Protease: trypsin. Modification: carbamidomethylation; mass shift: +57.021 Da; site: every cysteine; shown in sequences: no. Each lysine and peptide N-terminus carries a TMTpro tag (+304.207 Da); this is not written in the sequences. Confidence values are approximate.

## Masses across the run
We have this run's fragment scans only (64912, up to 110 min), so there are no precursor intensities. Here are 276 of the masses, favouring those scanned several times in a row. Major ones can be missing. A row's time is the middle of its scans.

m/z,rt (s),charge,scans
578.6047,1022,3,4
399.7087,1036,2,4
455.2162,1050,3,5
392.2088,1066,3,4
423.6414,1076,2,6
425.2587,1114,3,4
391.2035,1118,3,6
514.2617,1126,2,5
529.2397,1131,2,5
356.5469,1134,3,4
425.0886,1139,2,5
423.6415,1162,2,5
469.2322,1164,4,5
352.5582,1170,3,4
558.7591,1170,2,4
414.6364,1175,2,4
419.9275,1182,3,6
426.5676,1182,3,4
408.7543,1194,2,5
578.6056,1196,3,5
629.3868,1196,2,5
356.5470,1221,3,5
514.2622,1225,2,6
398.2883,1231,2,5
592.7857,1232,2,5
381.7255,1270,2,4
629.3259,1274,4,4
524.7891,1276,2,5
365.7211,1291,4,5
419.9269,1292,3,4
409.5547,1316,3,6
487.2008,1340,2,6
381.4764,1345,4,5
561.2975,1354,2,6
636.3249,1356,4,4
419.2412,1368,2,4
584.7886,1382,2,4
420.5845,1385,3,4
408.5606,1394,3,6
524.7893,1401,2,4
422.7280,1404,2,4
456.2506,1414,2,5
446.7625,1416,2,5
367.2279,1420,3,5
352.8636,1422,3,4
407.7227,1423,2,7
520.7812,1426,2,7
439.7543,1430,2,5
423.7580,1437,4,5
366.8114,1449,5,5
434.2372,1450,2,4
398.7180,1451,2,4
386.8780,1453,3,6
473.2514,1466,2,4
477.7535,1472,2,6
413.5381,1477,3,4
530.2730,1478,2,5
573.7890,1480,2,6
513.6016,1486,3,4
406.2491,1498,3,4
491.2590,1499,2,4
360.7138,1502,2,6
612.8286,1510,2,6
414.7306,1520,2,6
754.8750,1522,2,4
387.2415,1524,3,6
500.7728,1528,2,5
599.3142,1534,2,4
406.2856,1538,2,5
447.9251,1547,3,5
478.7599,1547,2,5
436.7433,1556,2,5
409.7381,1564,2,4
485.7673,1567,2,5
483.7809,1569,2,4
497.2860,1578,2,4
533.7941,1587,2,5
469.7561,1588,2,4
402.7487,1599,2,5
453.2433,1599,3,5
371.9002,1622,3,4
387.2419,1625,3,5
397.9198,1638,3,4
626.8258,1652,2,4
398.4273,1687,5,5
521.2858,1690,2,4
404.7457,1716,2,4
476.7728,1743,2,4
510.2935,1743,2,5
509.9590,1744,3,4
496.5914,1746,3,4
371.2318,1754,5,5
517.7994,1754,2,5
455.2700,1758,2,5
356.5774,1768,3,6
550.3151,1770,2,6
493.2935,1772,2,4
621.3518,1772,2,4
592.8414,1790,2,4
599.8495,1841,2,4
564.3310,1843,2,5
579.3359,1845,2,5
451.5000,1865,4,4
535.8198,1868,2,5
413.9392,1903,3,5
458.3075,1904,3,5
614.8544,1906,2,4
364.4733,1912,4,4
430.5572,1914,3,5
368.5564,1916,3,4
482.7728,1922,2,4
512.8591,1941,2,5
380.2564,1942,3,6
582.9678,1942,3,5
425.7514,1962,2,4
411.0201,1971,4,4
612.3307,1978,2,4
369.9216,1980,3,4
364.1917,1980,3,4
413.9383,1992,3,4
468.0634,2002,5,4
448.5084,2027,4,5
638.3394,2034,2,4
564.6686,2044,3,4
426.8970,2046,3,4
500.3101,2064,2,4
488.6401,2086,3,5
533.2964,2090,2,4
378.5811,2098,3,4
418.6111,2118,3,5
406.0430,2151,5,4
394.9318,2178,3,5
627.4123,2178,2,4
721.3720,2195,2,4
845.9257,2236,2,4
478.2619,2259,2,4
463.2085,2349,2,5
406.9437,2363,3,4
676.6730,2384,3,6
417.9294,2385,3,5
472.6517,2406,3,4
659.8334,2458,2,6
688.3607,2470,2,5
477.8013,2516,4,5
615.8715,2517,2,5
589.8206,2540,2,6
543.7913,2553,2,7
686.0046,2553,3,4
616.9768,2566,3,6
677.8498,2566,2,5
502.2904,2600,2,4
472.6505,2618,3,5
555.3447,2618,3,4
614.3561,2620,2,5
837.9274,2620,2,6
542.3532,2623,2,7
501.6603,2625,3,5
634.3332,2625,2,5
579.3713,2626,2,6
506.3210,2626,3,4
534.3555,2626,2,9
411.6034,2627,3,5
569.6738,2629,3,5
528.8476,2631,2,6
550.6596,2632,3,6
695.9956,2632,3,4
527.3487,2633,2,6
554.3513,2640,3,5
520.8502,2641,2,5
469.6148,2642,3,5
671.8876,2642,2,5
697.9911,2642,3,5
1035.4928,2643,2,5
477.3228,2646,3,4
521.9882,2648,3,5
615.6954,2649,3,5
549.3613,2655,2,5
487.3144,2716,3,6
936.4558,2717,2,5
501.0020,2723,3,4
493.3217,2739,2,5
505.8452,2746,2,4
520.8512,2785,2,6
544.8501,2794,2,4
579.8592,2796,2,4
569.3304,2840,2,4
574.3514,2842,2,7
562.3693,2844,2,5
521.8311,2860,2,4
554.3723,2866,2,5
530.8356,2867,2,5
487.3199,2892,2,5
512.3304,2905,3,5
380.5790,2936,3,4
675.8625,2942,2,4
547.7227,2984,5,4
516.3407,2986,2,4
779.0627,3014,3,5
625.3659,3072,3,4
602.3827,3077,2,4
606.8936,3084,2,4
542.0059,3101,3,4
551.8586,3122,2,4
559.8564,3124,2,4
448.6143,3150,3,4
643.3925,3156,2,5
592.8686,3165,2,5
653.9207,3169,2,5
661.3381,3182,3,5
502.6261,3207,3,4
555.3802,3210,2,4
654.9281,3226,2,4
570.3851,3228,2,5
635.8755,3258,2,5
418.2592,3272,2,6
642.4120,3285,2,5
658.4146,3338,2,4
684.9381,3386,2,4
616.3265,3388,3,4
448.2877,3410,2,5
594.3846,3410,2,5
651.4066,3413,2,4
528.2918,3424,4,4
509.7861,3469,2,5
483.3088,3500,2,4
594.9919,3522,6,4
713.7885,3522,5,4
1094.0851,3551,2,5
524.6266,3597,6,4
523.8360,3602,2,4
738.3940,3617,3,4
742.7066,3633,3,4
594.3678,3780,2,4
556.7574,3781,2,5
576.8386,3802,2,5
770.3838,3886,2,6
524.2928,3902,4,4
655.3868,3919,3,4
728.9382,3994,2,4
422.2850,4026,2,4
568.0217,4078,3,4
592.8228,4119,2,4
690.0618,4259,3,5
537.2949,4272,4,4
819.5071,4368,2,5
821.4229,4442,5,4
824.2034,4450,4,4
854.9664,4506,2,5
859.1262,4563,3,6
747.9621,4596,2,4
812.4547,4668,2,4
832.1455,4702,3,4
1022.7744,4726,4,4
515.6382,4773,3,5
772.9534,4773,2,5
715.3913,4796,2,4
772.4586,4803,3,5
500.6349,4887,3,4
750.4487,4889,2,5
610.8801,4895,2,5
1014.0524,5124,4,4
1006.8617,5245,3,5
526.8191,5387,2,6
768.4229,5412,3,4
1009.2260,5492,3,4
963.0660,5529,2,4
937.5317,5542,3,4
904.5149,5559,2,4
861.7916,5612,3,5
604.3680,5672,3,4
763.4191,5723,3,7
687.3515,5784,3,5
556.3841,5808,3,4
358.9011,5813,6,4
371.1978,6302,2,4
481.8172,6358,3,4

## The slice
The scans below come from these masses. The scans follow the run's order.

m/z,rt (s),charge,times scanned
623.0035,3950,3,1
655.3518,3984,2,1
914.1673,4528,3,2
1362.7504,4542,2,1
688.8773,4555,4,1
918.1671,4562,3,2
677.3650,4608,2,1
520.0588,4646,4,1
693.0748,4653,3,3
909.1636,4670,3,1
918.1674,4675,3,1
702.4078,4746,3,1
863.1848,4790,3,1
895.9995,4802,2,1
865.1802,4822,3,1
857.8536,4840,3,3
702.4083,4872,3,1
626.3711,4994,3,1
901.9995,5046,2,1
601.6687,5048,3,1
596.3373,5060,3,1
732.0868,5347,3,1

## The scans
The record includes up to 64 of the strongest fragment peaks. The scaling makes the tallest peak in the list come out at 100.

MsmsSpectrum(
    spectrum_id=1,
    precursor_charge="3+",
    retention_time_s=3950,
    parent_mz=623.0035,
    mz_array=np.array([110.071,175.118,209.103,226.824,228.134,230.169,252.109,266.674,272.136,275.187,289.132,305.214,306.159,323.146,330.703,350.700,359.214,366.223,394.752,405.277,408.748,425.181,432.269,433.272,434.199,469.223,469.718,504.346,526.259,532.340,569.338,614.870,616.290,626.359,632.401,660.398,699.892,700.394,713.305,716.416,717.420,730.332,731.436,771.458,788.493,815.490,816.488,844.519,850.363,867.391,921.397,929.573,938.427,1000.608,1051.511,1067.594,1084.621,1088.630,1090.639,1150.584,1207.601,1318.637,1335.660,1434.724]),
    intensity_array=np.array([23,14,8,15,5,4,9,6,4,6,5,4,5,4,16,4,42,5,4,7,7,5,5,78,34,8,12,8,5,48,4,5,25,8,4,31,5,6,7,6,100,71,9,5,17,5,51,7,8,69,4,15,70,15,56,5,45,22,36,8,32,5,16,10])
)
Identified fragments: b4 at 717.420, b1 at 433.272, y5 at 730.332, y7 at 938.427, y6 at 867.391, y8 at 1051.511, b5 at 816.488, b2 at 532.340, y6++ at 434.199, y10 at 1207.601, b3 at 660.398, y4 at 616.290, immonium H at 110.071, a5 at 788.493, y11 at 1335.660, b6 at 929.573, b7 at 1000.608, y1 at 175.118, y7++ at 469.718, y12 at 1434.724, internal HN at 252.109, y6-NH3 at 850.363, y3 at 469.223, a2 at 504.346, internal AH at 209.103, b9++ at 626.359, y9 at 1150.584, y5-NH3 at 713.305, a1 at 405.277, b4-NH3 at 700.394, internal VQ at 228.134, internal NFY at 425.181, y11-NH3 at 1318.637, b10++ at 699.892, y8++ at 526.259, y2 at 306.159, y2-NH3 at 289.132, b8++ at 569.338, y7-NH3 at 921.397, whole tag at 305.214, a3 at 632.401, internal AHN at 323.146
Ranking:
1) QVQGVLAHNFYMR 0.99

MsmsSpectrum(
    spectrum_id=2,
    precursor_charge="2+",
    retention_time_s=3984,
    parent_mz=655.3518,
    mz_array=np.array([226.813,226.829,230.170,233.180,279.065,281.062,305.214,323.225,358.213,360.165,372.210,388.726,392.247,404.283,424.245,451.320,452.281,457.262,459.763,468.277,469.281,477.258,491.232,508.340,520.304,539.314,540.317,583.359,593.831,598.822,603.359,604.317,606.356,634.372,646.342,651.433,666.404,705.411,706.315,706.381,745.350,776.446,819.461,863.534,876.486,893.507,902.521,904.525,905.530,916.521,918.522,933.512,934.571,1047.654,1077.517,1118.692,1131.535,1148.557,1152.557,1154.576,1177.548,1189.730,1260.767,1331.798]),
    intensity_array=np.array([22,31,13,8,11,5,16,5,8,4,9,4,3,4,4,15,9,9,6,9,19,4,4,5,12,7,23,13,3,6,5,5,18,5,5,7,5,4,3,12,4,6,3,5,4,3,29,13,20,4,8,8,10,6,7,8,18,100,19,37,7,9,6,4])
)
Identified fragments: whole tag at 305.214, b3 at 706.381, b2 at 520.304, b6 at 933.512, y5 at 604.317, precursor-H2O++ at 646.342, b5 at 876.486, y4 at 491.232, y2-NH3 at 360.165, b1 at 392.247, b4 at 819.461
Ranking:
1) SQWLGGW[Oxidation]R 0.40

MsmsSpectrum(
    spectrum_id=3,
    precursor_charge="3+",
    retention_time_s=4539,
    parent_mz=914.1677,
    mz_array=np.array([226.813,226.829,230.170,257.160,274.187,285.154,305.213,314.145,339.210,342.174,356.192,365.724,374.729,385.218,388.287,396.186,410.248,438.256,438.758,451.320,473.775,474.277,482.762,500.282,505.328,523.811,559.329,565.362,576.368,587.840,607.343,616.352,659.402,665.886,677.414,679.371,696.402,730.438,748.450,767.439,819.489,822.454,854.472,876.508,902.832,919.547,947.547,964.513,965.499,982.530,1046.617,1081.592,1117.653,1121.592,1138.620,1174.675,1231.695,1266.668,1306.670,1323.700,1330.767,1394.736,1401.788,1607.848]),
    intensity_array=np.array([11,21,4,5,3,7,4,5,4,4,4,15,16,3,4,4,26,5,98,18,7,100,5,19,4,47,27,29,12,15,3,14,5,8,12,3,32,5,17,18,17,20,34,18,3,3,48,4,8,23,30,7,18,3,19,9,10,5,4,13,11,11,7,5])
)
Identified fragments: b8 at 947.547, b9 at 1046.617, y2 at 565.362, y1 at 451.320, b7 at 876.508, b10 at 1117.653, b5 at 748.450, b6 at 819.489, b3 at 576.368, b4 at 677.414, b13 at 1330.767, b12 at 1231.695, b11 at 1174.675, internal QGV at 285.154, b14 at 1401.788, b4-H2O at 659.402, internal AGQG at 314.145, b5-H2O at 730.438, b2 at 505.328, whole tag at 305.213, internal VAGQ at 356.192, internal GQGV at 342.174, a8 at 919.547
Ranking:
1) SLATAAGAVAGGVAGQGVQSAM[Oxidation]NK 0.99

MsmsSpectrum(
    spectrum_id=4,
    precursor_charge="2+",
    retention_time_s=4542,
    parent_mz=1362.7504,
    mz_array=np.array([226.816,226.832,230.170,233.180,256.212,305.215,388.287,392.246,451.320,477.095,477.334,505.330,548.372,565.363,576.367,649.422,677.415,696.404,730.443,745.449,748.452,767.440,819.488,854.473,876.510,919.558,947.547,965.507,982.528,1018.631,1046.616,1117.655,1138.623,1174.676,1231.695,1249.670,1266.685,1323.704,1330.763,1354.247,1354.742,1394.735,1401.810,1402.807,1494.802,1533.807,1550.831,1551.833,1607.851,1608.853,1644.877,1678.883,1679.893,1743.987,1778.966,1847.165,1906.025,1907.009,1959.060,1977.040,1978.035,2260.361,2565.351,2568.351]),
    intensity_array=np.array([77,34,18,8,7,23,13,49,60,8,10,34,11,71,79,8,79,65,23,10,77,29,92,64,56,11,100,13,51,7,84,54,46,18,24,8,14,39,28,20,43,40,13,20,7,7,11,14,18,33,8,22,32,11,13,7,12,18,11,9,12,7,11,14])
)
Compared with scan 3, the neutral mass is about 16.00 Da lighter. The peaks in common include scan 3's b9, b10, b11, b12, b13, b14, y1 and y2.
Identified fragments: b8 at 947.547, b6 at 819.488, b9 at 1046.616, b3 at 576.367, b4 at 677.415, b5 at 748.452, y2 at 565.363, y3 at 696.404, y5 at 854.473, y1 at 451.320, b7 at 876.510, b10 at 1117.655, y6 at 982.528, b1 at 392.246, y8 at 1138.623, precursor-NH3++ 13C at 1354.742, y11 at 1394.735, y10 at 1323.704, b2 at 505.330, y14 13C at 1608.853, y15 13C at 1679.893, y4 at 767.440, b13 at 1330.763, b12 at 1231.695, whole tag at 305.215, b5-H2O at 730.443, y15 at 1678.883, precursor-NH3++ at 1354.247, b14 13C at 1402.807, b11 at 1174.676, y14 at 1607.851, y9 at 1266.685, y13 13C at 1551.833, b14 at 1401.810, y6-NH3 at 965.507, y19 13C at 1978.035, y18 at 1906.025, y13 at 1550.831, a3 at 548.372, a8 at 919.558, a2 at 477.334, y19 at 1977.040, a4 at 649.422, y13-NH3 at 1533.807
Ranking:
1) SLATAAGAVAGGVAGQGVQSAMNK 0.99

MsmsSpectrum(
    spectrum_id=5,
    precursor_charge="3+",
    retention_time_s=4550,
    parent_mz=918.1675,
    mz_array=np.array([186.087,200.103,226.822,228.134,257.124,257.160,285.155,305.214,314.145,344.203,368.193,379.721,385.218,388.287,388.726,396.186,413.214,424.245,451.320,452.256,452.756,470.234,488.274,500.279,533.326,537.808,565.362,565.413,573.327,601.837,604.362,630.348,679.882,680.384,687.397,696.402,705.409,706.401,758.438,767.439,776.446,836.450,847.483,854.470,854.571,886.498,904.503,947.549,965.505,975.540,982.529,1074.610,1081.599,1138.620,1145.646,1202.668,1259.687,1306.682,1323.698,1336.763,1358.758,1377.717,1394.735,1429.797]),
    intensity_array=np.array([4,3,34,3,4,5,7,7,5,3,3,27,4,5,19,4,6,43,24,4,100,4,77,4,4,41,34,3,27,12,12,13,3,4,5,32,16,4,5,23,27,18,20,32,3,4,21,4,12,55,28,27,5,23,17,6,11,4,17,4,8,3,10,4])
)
Against scan 4, this peptide measures about 27.99 Da heavier. The peaks in common include that scan's y2, y3, y4, y5, y6, y8, y10 and y11. Shifted by that mass: that scan's b2 to 533.326, b3 to 604.362, b4 to 705.409, b5 to 776.446, b6 to 847.483.
Identified fragments: b8 at 975.540, y2 at 565.362, y3 at 696.402, y5 at 854.470, y6 at 982.529, b5 at 776.446, b9 at 1074.610, y1 at 451.320, y4 at 767.439, y8 at 1138.620, b7 at 904.503, b6 at 847.483, y10 at 1323.698, b10 at 1145.646, b4 at 705.409, y6-NH3 at 965.505, b3 at 604.362, b12 at 1259.687, y11 at 1394.735, b13 at 1358.758, internal QGV at 285.155, whole tag at 305.214, b11 at 1202.668, internal QGVQ at 413.214, y7 at 1081.599, b5-H2O at 758.438, b4-H2O at 687.397, internal AGQG at 314.145, b14 at 1429.797, b7-H2O at 886.498, b2 at 533.326, internal AGQ at 257.124, y10-NH3 at 1306.682, internal GQ at 186.087, a8 at 947.549, y11-NH3 at 1377.717, internal VQ at 228.134, internal AAG at 200.103
Ranking:
1) S[Formyl]LATAAGAVAGGVAGQGVQSAMNK 0.90

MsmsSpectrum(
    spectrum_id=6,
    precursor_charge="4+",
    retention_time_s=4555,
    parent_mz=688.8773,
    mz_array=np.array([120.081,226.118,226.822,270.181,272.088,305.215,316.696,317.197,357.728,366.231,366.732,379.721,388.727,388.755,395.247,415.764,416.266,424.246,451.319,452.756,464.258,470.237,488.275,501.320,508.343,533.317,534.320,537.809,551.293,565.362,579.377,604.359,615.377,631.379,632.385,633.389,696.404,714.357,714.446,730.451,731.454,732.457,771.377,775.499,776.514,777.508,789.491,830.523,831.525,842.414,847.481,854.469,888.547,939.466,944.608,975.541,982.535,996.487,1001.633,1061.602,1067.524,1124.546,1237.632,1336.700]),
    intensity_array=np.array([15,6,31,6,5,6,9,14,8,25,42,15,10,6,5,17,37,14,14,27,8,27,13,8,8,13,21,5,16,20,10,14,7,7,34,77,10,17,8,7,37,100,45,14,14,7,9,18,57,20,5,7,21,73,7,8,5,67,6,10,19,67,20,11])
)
Identified fragments: y2 at 565.362, b3 at 604.359, y1 at 451.319, b2 at 533.317, y3 at 696.404, b8 at 975.541, y5 at 854.469, whole tag at 305.215, b6 at 847.481, y6 at 982.535
Ranking:
1) S[Formyl]LATAAGAVAGGVAGQGVQSAMNK 0.40

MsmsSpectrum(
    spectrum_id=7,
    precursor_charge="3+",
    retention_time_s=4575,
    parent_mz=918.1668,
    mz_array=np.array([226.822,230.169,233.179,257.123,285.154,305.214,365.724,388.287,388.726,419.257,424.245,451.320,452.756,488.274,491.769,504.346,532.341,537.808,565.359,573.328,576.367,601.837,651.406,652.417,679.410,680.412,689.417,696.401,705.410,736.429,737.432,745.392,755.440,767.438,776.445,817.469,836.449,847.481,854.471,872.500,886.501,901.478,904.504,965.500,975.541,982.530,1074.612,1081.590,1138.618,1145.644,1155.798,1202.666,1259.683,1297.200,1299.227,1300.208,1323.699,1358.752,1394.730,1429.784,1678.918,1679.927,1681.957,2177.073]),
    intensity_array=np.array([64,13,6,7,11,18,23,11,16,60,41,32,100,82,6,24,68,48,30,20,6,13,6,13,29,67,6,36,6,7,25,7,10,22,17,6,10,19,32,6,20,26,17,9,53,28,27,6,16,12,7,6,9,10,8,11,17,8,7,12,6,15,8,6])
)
The same precursor as scan 5 and at about the same time. A modification may sit on another residue here, which would move the fragments between the two sites. Shared peaks include that scan's y3, y4, y5, y6, y7, y8, y10 and y11.
Identified fragments: b8 at 975.541, y3 at 696.401, y1 at 451.320, y5 at 854.471, y2 at 565.359, y6 at 982.530, b9 at 1074.612, y4 at 767.438, b7-H2O at 886.501, b6 at 847.481, whole tag at 305.214, b5 at 776.445, y10 at 1323.699, b7 at 904.504, y8 at 1138.618, b10 at 1145.644, b14 at 1429.784, internal QGV at 285.154, y5-H2O at 836.449, b12 at 1259.683, y6-NH3 at 965.500, b13 at 1358.752, y11 at 1394.730, internal AGQ at 257.123, b3 at 576.367, y7 at 1081.590, b4 at 705.410, y6++ at 491.769, b11 at 1202.666
Ranking:
1) SLAT[Formyl]AAGAVAGGVAGQGVQSAMNK 0.85

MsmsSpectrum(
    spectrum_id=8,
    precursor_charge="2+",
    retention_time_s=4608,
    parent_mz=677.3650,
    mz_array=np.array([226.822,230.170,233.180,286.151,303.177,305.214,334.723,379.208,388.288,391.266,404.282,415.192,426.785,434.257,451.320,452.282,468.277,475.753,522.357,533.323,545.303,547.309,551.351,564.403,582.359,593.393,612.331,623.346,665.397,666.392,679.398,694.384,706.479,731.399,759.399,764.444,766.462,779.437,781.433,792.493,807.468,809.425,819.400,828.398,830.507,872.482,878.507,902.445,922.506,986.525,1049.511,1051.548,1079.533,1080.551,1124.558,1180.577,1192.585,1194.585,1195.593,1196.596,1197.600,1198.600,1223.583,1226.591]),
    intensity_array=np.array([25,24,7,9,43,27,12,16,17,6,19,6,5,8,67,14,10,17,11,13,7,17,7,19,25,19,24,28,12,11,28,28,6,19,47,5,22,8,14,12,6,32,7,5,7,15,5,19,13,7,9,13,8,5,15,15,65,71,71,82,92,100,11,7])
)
Identified fragments: y3 at 303.177, b4 at 809.425, b3 at 623.346, whole tag at 305.214, y8 at 902.445, a4 at 781.433, b1 at 452.282, b5 at 922.506, b6 at 1051.548, y3-NH3 at 286.151, y5 at 545.303, y4-NH3 at 415.192, y7-NH3 at 828.398
Ranking:
1) FGNWLEGAR 0.90
Probable co-eluting peptide: VFNNNGEMLIAAK, 3+, precursor 677.05. Ions: y1 at 451.320, y2 at 522.357, b2 at 551.351, y3 at 593.393, b3 at 665.397, y4 at 706.479, b4 at 779.437

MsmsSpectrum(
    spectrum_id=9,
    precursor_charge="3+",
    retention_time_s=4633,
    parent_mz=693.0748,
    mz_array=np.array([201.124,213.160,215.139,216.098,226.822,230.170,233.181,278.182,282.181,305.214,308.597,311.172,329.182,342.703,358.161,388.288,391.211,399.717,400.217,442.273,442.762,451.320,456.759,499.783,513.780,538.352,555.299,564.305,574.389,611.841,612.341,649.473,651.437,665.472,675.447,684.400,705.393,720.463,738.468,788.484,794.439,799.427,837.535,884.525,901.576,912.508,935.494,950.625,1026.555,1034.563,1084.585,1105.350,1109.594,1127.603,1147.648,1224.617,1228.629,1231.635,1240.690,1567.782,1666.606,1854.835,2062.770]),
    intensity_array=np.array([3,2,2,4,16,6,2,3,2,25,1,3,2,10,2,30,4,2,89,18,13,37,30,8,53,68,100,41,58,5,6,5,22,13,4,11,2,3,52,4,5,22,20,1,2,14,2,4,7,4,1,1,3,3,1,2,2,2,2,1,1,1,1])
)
Identified fragments: b7-H2O++ at 555.299, b4++ at 400.217, y2 at 538.352, b6++ at 513.780, y4 at 738.468, b7++ at 564.305, y1 at 451.320, b5++ at 456.759, whole tag at 305.214, y3 at 651.437, b4 at 799.427, y5 at 837.535, b1 at 442.273, b5 at 912.508, b3 at 684.400, b3++ at 342.703, b6 at 1026.555, b8-H2O++ 13C at 612.341, b8-H2O++ at 611.841, internal NT at 216.098, b4-H2O++ at 391.211, y6 at 950.625, b7-H2O at 1109.594, b2++ at 278.182, internal LNT-H2O at 311.172, y4-H2O at 720.463, internal SL at 201.124, b7 at 1127.603, internal TL at 215.139, internal LED at 358.161, b8 at 1240.690, internal LV at 213.160, internal LNT at 329.182
Ranking:
1) HLEDLNTLVSLSK 0.99

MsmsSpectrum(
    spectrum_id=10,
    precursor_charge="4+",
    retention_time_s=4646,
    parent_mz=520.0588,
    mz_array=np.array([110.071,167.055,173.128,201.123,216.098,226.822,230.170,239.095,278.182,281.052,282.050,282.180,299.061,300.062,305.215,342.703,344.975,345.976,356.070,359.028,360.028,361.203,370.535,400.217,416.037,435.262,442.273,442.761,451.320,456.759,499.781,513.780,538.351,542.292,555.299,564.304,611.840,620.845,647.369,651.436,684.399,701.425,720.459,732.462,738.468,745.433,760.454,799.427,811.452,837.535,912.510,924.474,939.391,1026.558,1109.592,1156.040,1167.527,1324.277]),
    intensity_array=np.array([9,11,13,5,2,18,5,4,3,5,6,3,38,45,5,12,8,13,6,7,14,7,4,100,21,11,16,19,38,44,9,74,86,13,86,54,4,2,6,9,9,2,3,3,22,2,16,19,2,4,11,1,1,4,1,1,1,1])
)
The same neutral mass as scan 9, in a different charge state and at about the same time. Shared peaks include that scan's b6, b6++, b7++, y1, y2, y3, y4 and y5.
Identified fragments: b4++ at 400.217, y2 at 538.351, b7-H2O++ at 555.299, b6++ at 513.780, b7++ at 564.304, b5++ at 456.759, y1 at 451.320, y4 at 738.468, b4 at 799.427, b1 at 442.273, internal SL-CO at 173.128, b3++ at 342.703, b5 at 912.510, y3 at 651.436, immonium H at 110.071, b3 at 684.399, internal SL at 201.123, whole tag at 305.215, b8-H2O++ at 611.840, y5 at 837.535, b6 at 1026.558, y4-H2O at 720.459, b2++ at 278.182, internal NT at 216.098, b8++ at 620.845, b7-H2O at 1109.592
Ranking:
1) HLEDLNTLVSLSK 0.99

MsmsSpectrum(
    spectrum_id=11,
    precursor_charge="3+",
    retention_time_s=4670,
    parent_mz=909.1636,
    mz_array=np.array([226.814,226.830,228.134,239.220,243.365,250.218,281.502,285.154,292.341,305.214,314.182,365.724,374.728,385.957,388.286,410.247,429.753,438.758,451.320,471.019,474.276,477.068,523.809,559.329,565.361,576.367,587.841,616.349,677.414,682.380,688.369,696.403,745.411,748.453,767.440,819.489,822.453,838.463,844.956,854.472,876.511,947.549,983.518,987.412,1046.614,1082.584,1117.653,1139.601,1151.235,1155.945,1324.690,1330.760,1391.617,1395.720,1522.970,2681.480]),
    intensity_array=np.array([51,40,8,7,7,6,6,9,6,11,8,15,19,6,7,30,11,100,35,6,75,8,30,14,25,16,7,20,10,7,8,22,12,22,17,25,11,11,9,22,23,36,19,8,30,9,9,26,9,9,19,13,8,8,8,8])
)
Compared with scan 4, this peptide measures about 0.98 Da heavier. Shared peaks include that scan's b9, b10, b13, y1, y2, y3, y4 and y5. Shifted by that mass: scan 4's y6 to 983.518, y8 to 1139.601, y10 to 1324.690, y11 to 1395.720.
Identified fragments: b8 at 947.549, y1 at 451.320, b9 at 1046.614, y8 at 1139.601, y2 at 565.361, b6 at 819.489, b7 at 876.511, y3 at 696.403, b5 at 748.453, y5 at 854.472, y6 at 983.518, y10 at 1324.690, y4 at 767.440, b3 at 576.367, b13 at 1330.760, whole tag at 305.214, b4 at 677.414, b10 at 1117.653, y7 at 1082.584, internal QGV at 285.154, y11 at 1395.720, internal GAV at 228.134
Ranking:
1) SLATAAGAVAGGVAGQGVQ[Deamidated]SAMNK 0.99

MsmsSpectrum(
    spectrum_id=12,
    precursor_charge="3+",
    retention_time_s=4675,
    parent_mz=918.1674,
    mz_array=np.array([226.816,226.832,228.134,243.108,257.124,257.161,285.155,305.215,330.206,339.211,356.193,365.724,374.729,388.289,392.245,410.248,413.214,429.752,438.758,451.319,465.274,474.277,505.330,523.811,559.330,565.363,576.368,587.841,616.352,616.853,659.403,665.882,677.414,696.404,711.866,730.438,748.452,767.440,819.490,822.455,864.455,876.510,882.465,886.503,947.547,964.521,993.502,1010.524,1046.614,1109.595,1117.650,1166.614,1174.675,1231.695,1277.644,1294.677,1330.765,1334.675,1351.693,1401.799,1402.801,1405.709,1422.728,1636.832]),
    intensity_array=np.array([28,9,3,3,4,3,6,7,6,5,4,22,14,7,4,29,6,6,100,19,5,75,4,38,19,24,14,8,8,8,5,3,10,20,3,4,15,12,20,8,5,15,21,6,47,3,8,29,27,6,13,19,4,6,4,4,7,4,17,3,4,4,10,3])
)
The same precursor as scan 5, but 2 min later. A modification may sit on another residue here, which would move the fragments between the two sites. Recurring here: scan 5's y1, y2, y3 and y4.
Identified fragments: b8 at 947.547, y6 at 1010.524, b9 at 1046.614, y2 at 565.363, y5 at 882.465, b6 at 819.490, y3 at 696.404, y8 at 1166.614, y1 at 451.319, y10 at 1351.693, b7 at 876.510, b5 at 748.452, b3 at 576.368, b10 at 1117.650, y4 at 767.440, b4 at 677.414, y11 at 1422.728, y6-NH3 at 993.502, b13 at 1330.765, whole tag at 305.215, internal QGVQ at 413.214, b12 at 1231.695, y7 at 1109.595, internal QGV at 285.155, b4-H2O at 659.403, y5-H2O at 864.455, b11 at 1174.675, b14 13C at 1402.801, internal AGQ at 257.124, internal VAGQ at 356.193, y9 at 1294.677, y10-NH3 at 1334.675, b1 at 392.245, b5-H2O at 730.438, b2 at 505.330, y9-NH3 at 1277.644, y11-NH3 at 1405.709, y11++ at 711.866, b14 at 1401.799, internal GQG at 243.108, internal VQ at 228.134
Ranking:
1) SLATAAGAVAGGVAGQGVQS[Formyl]AMNK 0.90

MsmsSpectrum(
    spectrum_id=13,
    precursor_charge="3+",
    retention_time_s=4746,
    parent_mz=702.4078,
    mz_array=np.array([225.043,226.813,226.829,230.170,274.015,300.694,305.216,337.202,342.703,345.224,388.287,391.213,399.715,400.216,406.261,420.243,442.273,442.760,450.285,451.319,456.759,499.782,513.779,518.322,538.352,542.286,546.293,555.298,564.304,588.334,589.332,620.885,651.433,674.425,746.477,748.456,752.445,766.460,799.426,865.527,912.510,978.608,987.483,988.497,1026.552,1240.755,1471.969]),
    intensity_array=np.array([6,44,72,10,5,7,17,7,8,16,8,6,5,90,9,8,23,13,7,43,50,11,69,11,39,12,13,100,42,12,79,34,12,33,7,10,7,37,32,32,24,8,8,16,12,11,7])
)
Against scan 10, this peptide measures about 28.00 Da heavier. Recurring here: that scan's b5, b5++, b6, b6++, b7++, y1, y2 and y3. Shifted by that mass: that scan's y4 to 766.460, y5 to 865.527.
Identified fragments: b7-H2O++ at 555.298, b4++ at 400.216, b6++ at 513.779, b5++ at 456.759, y1 at 451.319, b7++ at 564.304, y2 at 538.352, y4 at 766.460, y5 at 865.527, b4 at 799.426, b5 at 912.510, b1 at 442.273, whole tag at 305.216, b6 at 1026.552, y3 at 651.433, y4-H2O at 748.456, y6 at 978.608, b3++ at 342.703, b4-H2O++ at 391.213
Ranking:
1) HLEDLNTLVS[Formyl]LSK 0.90

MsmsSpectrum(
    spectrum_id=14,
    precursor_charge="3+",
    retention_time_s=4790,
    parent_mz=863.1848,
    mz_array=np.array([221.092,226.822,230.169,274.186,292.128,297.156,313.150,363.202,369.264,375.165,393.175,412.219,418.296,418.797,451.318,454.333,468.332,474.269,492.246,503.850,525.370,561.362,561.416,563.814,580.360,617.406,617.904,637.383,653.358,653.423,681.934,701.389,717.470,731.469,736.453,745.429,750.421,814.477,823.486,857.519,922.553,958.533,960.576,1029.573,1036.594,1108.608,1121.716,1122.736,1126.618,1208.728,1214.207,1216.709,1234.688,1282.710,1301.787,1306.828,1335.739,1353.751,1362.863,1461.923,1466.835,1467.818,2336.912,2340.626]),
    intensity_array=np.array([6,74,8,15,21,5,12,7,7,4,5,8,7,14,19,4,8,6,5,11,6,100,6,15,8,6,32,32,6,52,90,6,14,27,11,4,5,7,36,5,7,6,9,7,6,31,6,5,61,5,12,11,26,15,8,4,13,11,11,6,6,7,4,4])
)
Identified fragments: nothing assigned
Ranking: none found

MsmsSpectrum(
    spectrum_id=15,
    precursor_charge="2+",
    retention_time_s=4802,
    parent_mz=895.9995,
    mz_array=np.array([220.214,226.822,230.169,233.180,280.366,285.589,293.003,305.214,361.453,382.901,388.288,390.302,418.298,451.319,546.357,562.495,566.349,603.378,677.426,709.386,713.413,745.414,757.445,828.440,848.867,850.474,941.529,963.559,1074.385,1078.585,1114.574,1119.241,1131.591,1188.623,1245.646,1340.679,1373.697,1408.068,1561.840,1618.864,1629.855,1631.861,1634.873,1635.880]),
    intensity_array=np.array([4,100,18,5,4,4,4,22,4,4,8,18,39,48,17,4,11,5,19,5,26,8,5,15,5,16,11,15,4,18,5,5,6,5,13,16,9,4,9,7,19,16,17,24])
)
Identified fragments: y1 at 451.319, b1 at 418.298, y3 at 713.413, whole tag at 305.214, b7 at 1078.585, a1 at 390.302, b2 at 546.357, b5 at 850.474, b9 at 1340.679, b6 at 963.559, y4 at 828.440, y8 at 1245.646, y2 at 566.349, y5 at 941.529, y9 at 1373.697, y6 at 1131.591, y7 at 1188.623, y6-NH3 at 1114.574, b3 at 603.378
Ranking:
1) IQGGW[Trp->Kynurenin]LDFDK 0.90

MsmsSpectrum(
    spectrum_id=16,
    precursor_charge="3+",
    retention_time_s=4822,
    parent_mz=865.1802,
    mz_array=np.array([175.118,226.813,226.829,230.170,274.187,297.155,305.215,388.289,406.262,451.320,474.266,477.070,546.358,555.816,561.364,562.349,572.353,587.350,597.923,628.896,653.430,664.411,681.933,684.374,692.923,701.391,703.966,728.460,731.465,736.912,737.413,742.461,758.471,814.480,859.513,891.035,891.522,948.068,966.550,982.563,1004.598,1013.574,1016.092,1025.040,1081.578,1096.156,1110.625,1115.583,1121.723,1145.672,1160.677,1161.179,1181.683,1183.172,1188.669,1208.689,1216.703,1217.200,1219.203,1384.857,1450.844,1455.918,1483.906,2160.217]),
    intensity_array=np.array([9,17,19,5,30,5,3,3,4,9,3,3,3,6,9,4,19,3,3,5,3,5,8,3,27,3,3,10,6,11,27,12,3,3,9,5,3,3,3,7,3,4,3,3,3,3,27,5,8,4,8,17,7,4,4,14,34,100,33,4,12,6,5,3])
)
Identified fragments: y2 at 274.187, b8++ at 692.923, y10 at 1110.625, b5++ at 572.353, b17++ 13C at 1161.179, b9++ at 742.461, y14 at 1450.844, y1 at 175.118, b17++ at 1160.677, a9 at 1455.918, y10++ at 555.816, b6++ at 628.896, internal PAQ at 297.155, b7++ at 664.411, b9 at 1483.906, y9 at 1013.574, y6 at 701.391, b16++ at 1096.156, y7 at 814.480, whole tag at 305.215, y5 at 587.350, y4 at 474.266
Ranking:
1) KVVADIAGVPAQINIAEVR with a sodium ion in place of a proton (+21.982 Da) (unlocalised) 0.90

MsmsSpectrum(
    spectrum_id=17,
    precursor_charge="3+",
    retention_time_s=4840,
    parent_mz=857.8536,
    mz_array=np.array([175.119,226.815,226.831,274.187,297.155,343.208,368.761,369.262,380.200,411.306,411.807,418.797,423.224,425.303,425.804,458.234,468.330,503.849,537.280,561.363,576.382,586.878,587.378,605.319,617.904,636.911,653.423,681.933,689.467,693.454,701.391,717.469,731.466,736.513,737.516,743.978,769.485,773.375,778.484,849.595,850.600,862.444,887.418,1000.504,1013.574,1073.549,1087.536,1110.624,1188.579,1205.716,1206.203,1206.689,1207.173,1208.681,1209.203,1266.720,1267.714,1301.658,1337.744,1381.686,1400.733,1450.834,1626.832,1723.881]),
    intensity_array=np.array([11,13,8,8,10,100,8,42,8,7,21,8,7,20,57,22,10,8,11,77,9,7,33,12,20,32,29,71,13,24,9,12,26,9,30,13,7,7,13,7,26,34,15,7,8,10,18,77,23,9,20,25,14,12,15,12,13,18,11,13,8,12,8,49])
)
Relative to scan 16, this peptide measures about 21.98 Da lighter. Shared peaks include that scan's y1, y2, y6, y9, y10 and y14. Shifted by that mass, divided by the ion's charge: scan 16's b5++ to 561.363, b6++ to 617.904, b7++ to 653.423, b8++ to 681.933, b9++ to 731.466.
Identified fragments: b5++ at 561.363, y10 at 1110.624, b8++ at 681.933, b1++ at 369.262, b1 at 737.516, b7++ at 653.423, b9++ at 731.466, b6++ at 617.904, y12 13C at 1267.714, y12 at 1266.720, y14 at 1450.834, y1 at 175.119, y13 at 1337.744, internal PAQ at 297.155, b3++ at 468.330, y6 at 701.391, b2++ at 418.797, y2 at 274.187, b4++ at 503.849, y9 at 1013.574
Ranking:
1) KVVADIAGVPAQINIAEVR 0.99
Probable co-eluting peptide: KIPPEVLTSLNSIDDPAR, 3+, precursor 858.50. Ions: y3 at 343.208, y4 at 458.234, y7 at 773.375, b2 at 850.600, y8 at 887.418, y9 at 1000.504, y10 at 1087.536, y11 at 1188.579, y13 at 1400.733, y15 at 1626.832, y16 at 1723.881

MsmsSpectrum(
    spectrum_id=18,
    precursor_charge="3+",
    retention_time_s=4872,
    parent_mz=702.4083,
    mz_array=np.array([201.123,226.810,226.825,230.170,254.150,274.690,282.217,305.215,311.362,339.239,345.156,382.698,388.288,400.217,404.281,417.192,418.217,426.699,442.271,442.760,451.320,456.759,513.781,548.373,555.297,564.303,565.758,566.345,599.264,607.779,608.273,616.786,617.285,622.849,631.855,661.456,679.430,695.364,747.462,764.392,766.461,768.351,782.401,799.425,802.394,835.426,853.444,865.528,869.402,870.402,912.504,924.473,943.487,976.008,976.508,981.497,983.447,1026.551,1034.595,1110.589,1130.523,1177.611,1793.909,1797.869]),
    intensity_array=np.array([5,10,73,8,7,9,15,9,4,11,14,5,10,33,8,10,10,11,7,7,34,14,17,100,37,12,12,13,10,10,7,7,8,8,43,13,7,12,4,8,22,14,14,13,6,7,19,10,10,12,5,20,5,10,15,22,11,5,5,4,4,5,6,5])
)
The same precursor as scan 13, but 2 min later. A modification may sit on another residue here, which would move the fragments between the two sites. Shared peaks include that scan's b5, b5++, b6, b6++, b7++, y1, y4 and y5.
Identified fragments: b7-H2O++ at 555.297, y1 at 451.320, b4++ at 400.217, y4 at 766.461, b6++ at 513.781, b5++ at 456.759, b4 at 799.425, y2 at 566.345, b7++ at 564.303, y5 at 865.528, whole tag at 305.215, b1 at 442.271, y3 at 679.430, b5 at 912.504, b6 at 1026.551
Ranking:
1) HLEDLNTLVSLS[Formyl]K 0.90

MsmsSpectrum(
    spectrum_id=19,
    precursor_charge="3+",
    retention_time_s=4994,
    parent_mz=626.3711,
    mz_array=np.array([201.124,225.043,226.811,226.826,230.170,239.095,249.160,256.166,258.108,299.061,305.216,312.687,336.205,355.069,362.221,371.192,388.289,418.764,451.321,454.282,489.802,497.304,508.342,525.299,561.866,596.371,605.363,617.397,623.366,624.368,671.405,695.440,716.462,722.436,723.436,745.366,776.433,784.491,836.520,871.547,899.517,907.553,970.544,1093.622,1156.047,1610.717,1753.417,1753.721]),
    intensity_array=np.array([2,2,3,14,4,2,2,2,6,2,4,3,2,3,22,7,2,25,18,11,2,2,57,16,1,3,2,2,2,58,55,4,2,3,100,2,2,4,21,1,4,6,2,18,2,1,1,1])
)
Identified fragments: b4 at 723.436, b3 at 624.368, y2 at 508.342, y3 at 671.405, b5 at 836.520, y1 at 451.321, b8 at 1093.622, b2 at 525.299, internal LAAD at 371.192, internal AAD at 258.108, b6 at 907.553, y5 at 899.517, a4 at 695.440, whole tag at 305.216, y4 at 784.491, a3 at 596.371, internal LAA at 256.166, a2 at 497.304, y3++ at 336.205, y6 at 970.544
Ranking:
1) GYVVLAADIYGK 0.99

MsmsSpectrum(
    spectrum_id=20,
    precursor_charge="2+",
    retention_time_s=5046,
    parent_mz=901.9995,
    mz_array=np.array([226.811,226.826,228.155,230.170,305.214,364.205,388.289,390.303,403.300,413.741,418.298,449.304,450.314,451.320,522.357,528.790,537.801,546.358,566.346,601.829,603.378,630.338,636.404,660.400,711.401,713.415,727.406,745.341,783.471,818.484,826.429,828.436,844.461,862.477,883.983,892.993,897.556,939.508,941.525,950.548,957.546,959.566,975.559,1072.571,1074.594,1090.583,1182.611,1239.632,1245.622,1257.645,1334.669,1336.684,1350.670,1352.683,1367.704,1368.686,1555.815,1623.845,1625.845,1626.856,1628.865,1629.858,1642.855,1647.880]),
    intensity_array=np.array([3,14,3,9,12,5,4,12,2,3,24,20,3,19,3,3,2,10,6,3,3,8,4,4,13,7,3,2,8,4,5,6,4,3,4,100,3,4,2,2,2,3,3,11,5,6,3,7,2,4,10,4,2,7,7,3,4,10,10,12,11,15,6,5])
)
Against scan 15, this peptide measures about 12.00 Da heavier. Recurring here: scan 15's b1, b2, b3, y1, y2, y3, y4 and y5. Shifted by that mass: that scan's b5 to 862.477, b6 to 975.559, b7 to 1090.583, b9 to 1352.683, y8 to 1257.645.
Identified fragments: precursor-H2O++ at 892.993, b1 at 418.298, y1 at 451.320, a1 at 390.303, whole tag at 305.214, b7-H2O at 1072.571, b9-H2O at 1334.669, b2 at 546.358, y3 at 713.415, y8-H2O at 1239.632, b9 at 1352.683, y4 at 828.436, b7 at 1090.583, y2 at 566.346, y8 at 1257.645, b5-H2O at 844.461, b4 at 660.400, y9-NH3 at 1368.686, b5 at 862.477, y7-H2O at 1182.611, b6 at 975.559, b3 at 603.378, b6-H2O at 957.546, y5 at 941.525
Ranking:
1) IQGGW[Oxidation]LDFDK 0.90

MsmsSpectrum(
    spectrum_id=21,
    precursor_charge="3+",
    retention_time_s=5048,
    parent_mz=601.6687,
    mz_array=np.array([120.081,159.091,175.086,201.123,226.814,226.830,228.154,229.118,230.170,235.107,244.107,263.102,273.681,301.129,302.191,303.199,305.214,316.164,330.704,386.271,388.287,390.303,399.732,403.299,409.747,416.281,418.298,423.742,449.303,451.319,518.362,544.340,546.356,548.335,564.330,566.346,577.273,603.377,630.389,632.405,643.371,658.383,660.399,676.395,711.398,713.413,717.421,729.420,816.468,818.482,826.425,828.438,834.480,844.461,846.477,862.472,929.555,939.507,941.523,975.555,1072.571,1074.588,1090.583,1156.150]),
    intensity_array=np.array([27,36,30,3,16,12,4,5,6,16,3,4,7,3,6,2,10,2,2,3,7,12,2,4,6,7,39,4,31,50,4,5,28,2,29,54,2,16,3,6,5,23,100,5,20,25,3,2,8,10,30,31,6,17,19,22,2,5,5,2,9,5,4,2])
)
The same neutral mass as scan 20, at another charge and at about the same time. Shared peaks include scan 20's b5, b6, b7, y1, y2, y3, y4 and y5.
Identified fragments: b4 at 660.399, y2 at 566.346, y1 at 451.319, b1 at 418.298, immonium W at 159.091, y4 at 828.438, b2 at 546.356, immonium F at 120.081, y3 at 713.413, b5 at 862.472, b5-H2O at 844.461, internal DF-CO at 235.107, b3 at 603.377, a1 at 390.303, whole tag at 305.214, b7-H2O at 1072.571, a5 at 834.480, a4 at 632.405, internal LD at 229.118, b4-NH3 at 643.371, y5 at 941.523, internal DF at 263.102, b7 at 1090.583, a2 at 518.362, internal LD-CO at 201.123, internal W[Oxidation]L at 316.164, y2-H2O at 548.335, b6 at 975.555
Ranking:
1) IQGGW[Oxidation]LDFDK 0.75

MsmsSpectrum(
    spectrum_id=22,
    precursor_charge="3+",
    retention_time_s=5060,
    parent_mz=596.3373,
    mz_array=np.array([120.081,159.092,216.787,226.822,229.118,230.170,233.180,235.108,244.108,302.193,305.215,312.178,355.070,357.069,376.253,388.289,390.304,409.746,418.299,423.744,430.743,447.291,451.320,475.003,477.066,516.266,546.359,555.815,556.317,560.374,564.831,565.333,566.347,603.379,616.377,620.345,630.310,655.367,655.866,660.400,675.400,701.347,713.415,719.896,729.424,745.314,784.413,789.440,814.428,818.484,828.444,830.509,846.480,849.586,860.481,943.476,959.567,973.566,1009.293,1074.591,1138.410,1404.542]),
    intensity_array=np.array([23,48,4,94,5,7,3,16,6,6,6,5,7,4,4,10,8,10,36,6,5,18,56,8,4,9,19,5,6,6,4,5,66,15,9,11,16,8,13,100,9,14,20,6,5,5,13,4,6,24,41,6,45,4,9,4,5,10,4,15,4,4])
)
Against scan 15, this peptide measures about 3.99 Da lighter. Shared peaks include scan 15's b1, b2, b3, y1, y2, y3 and y4. Shifted by that mass: scan 15's b5 to 846.480, b6 to 959.567, b7 to 1074.591.
Identified fragments: b4 at 660.400, y2 at 566.347, y1 at 451.320, immonium W at 159.092, b5 at 846.480, y4 at 828.444, b1 at 418.299, a5 at 818.484, immonium F at 120.081, y3 at 713.415, b2 at 546.359, b3 at 603.379, b7 at 1074.591, a1 at 390.304, whole tag at 305.215, internal GW at 244.108, b6 at 959.567, internal LD at 229.118
Ranking:
1) IQGGWLDFDK 0.99
Probable co-eluting peptide: AAIDNAIHQAQELANGFHR, 4+, precursor 595.82. Ions: y2 at 312.178, b2 at 447.291, y4 at 516.266, b3 at 560.374, y5 at 630.310, b4 at 675.400, y6 at 701.347, b5 at 789.440, y7 at 814.428, b6 at 860.481, y8 at 943.476, b7 at 973.566

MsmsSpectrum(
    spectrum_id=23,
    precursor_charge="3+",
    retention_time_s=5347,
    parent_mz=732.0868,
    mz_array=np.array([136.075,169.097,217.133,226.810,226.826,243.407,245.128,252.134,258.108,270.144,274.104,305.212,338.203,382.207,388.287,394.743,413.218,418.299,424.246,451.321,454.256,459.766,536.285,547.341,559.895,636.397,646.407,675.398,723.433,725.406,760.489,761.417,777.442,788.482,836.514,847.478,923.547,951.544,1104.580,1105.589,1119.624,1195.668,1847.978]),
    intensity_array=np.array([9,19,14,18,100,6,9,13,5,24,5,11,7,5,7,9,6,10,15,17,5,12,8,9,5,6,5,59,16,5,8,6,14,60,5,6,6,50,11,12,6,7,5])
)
Identified fragments: nothing assigned
Ranking: not identified

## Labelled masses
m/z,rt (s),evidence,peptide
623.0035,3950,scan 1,QVQGVLAHNFYMR
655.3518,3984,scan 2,SQWLGGW[Oxidation]R (only a guess)
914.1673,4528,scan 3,SLATAAGAVAGGVAGQGVQSAM[Oxidation]NK
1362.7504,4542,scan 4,SLATAAGAVAGGVAGQGVQSAMNK
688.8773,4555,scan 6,S[Formyl]LATAAGAVAGGVAGQGVQSAMNK (only a guess)
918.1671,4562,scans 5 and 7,S[Formyl]LATAAGAVAGGVAGQGVQSAMNK
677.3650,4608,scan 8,FGNWLEGAR
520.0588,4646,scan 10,HLEDLNTLVSLSK
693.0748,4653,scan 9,HLEDLNTLVSLSK
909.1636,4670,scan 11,SLATAAGAVAGGVAGQGVQ[Deamidated]SAMNK
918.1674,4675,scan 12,SLATAAGAVAGGVAGQGVQS[Formyl]AMNK
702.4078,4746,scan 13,HLEDLNTLVS[Formyl]LSK
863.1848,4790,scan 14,unlabelled
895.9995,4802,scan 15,IQGGW[Trp->Kynurenin]LDFDK
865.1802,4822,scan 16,KVVADIAGVPAQINIAEVR + a sodium ion in place of a proton (+21.982 Da) (site open)
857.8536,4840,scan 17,KVVADIAGVPAQINIAEVR
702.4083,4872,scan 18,HLEDLNTLVSLS[Formyl]K
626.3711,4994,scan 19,GYVVLAADIYGK
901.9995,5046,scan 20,IQGGW[Oxidation]LDFDK
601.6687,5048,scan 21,IQGGW[Oxidation]LDFDK (uncertain)
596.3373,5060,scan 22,IQGGWLDFDK
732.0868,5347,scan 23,unlabelled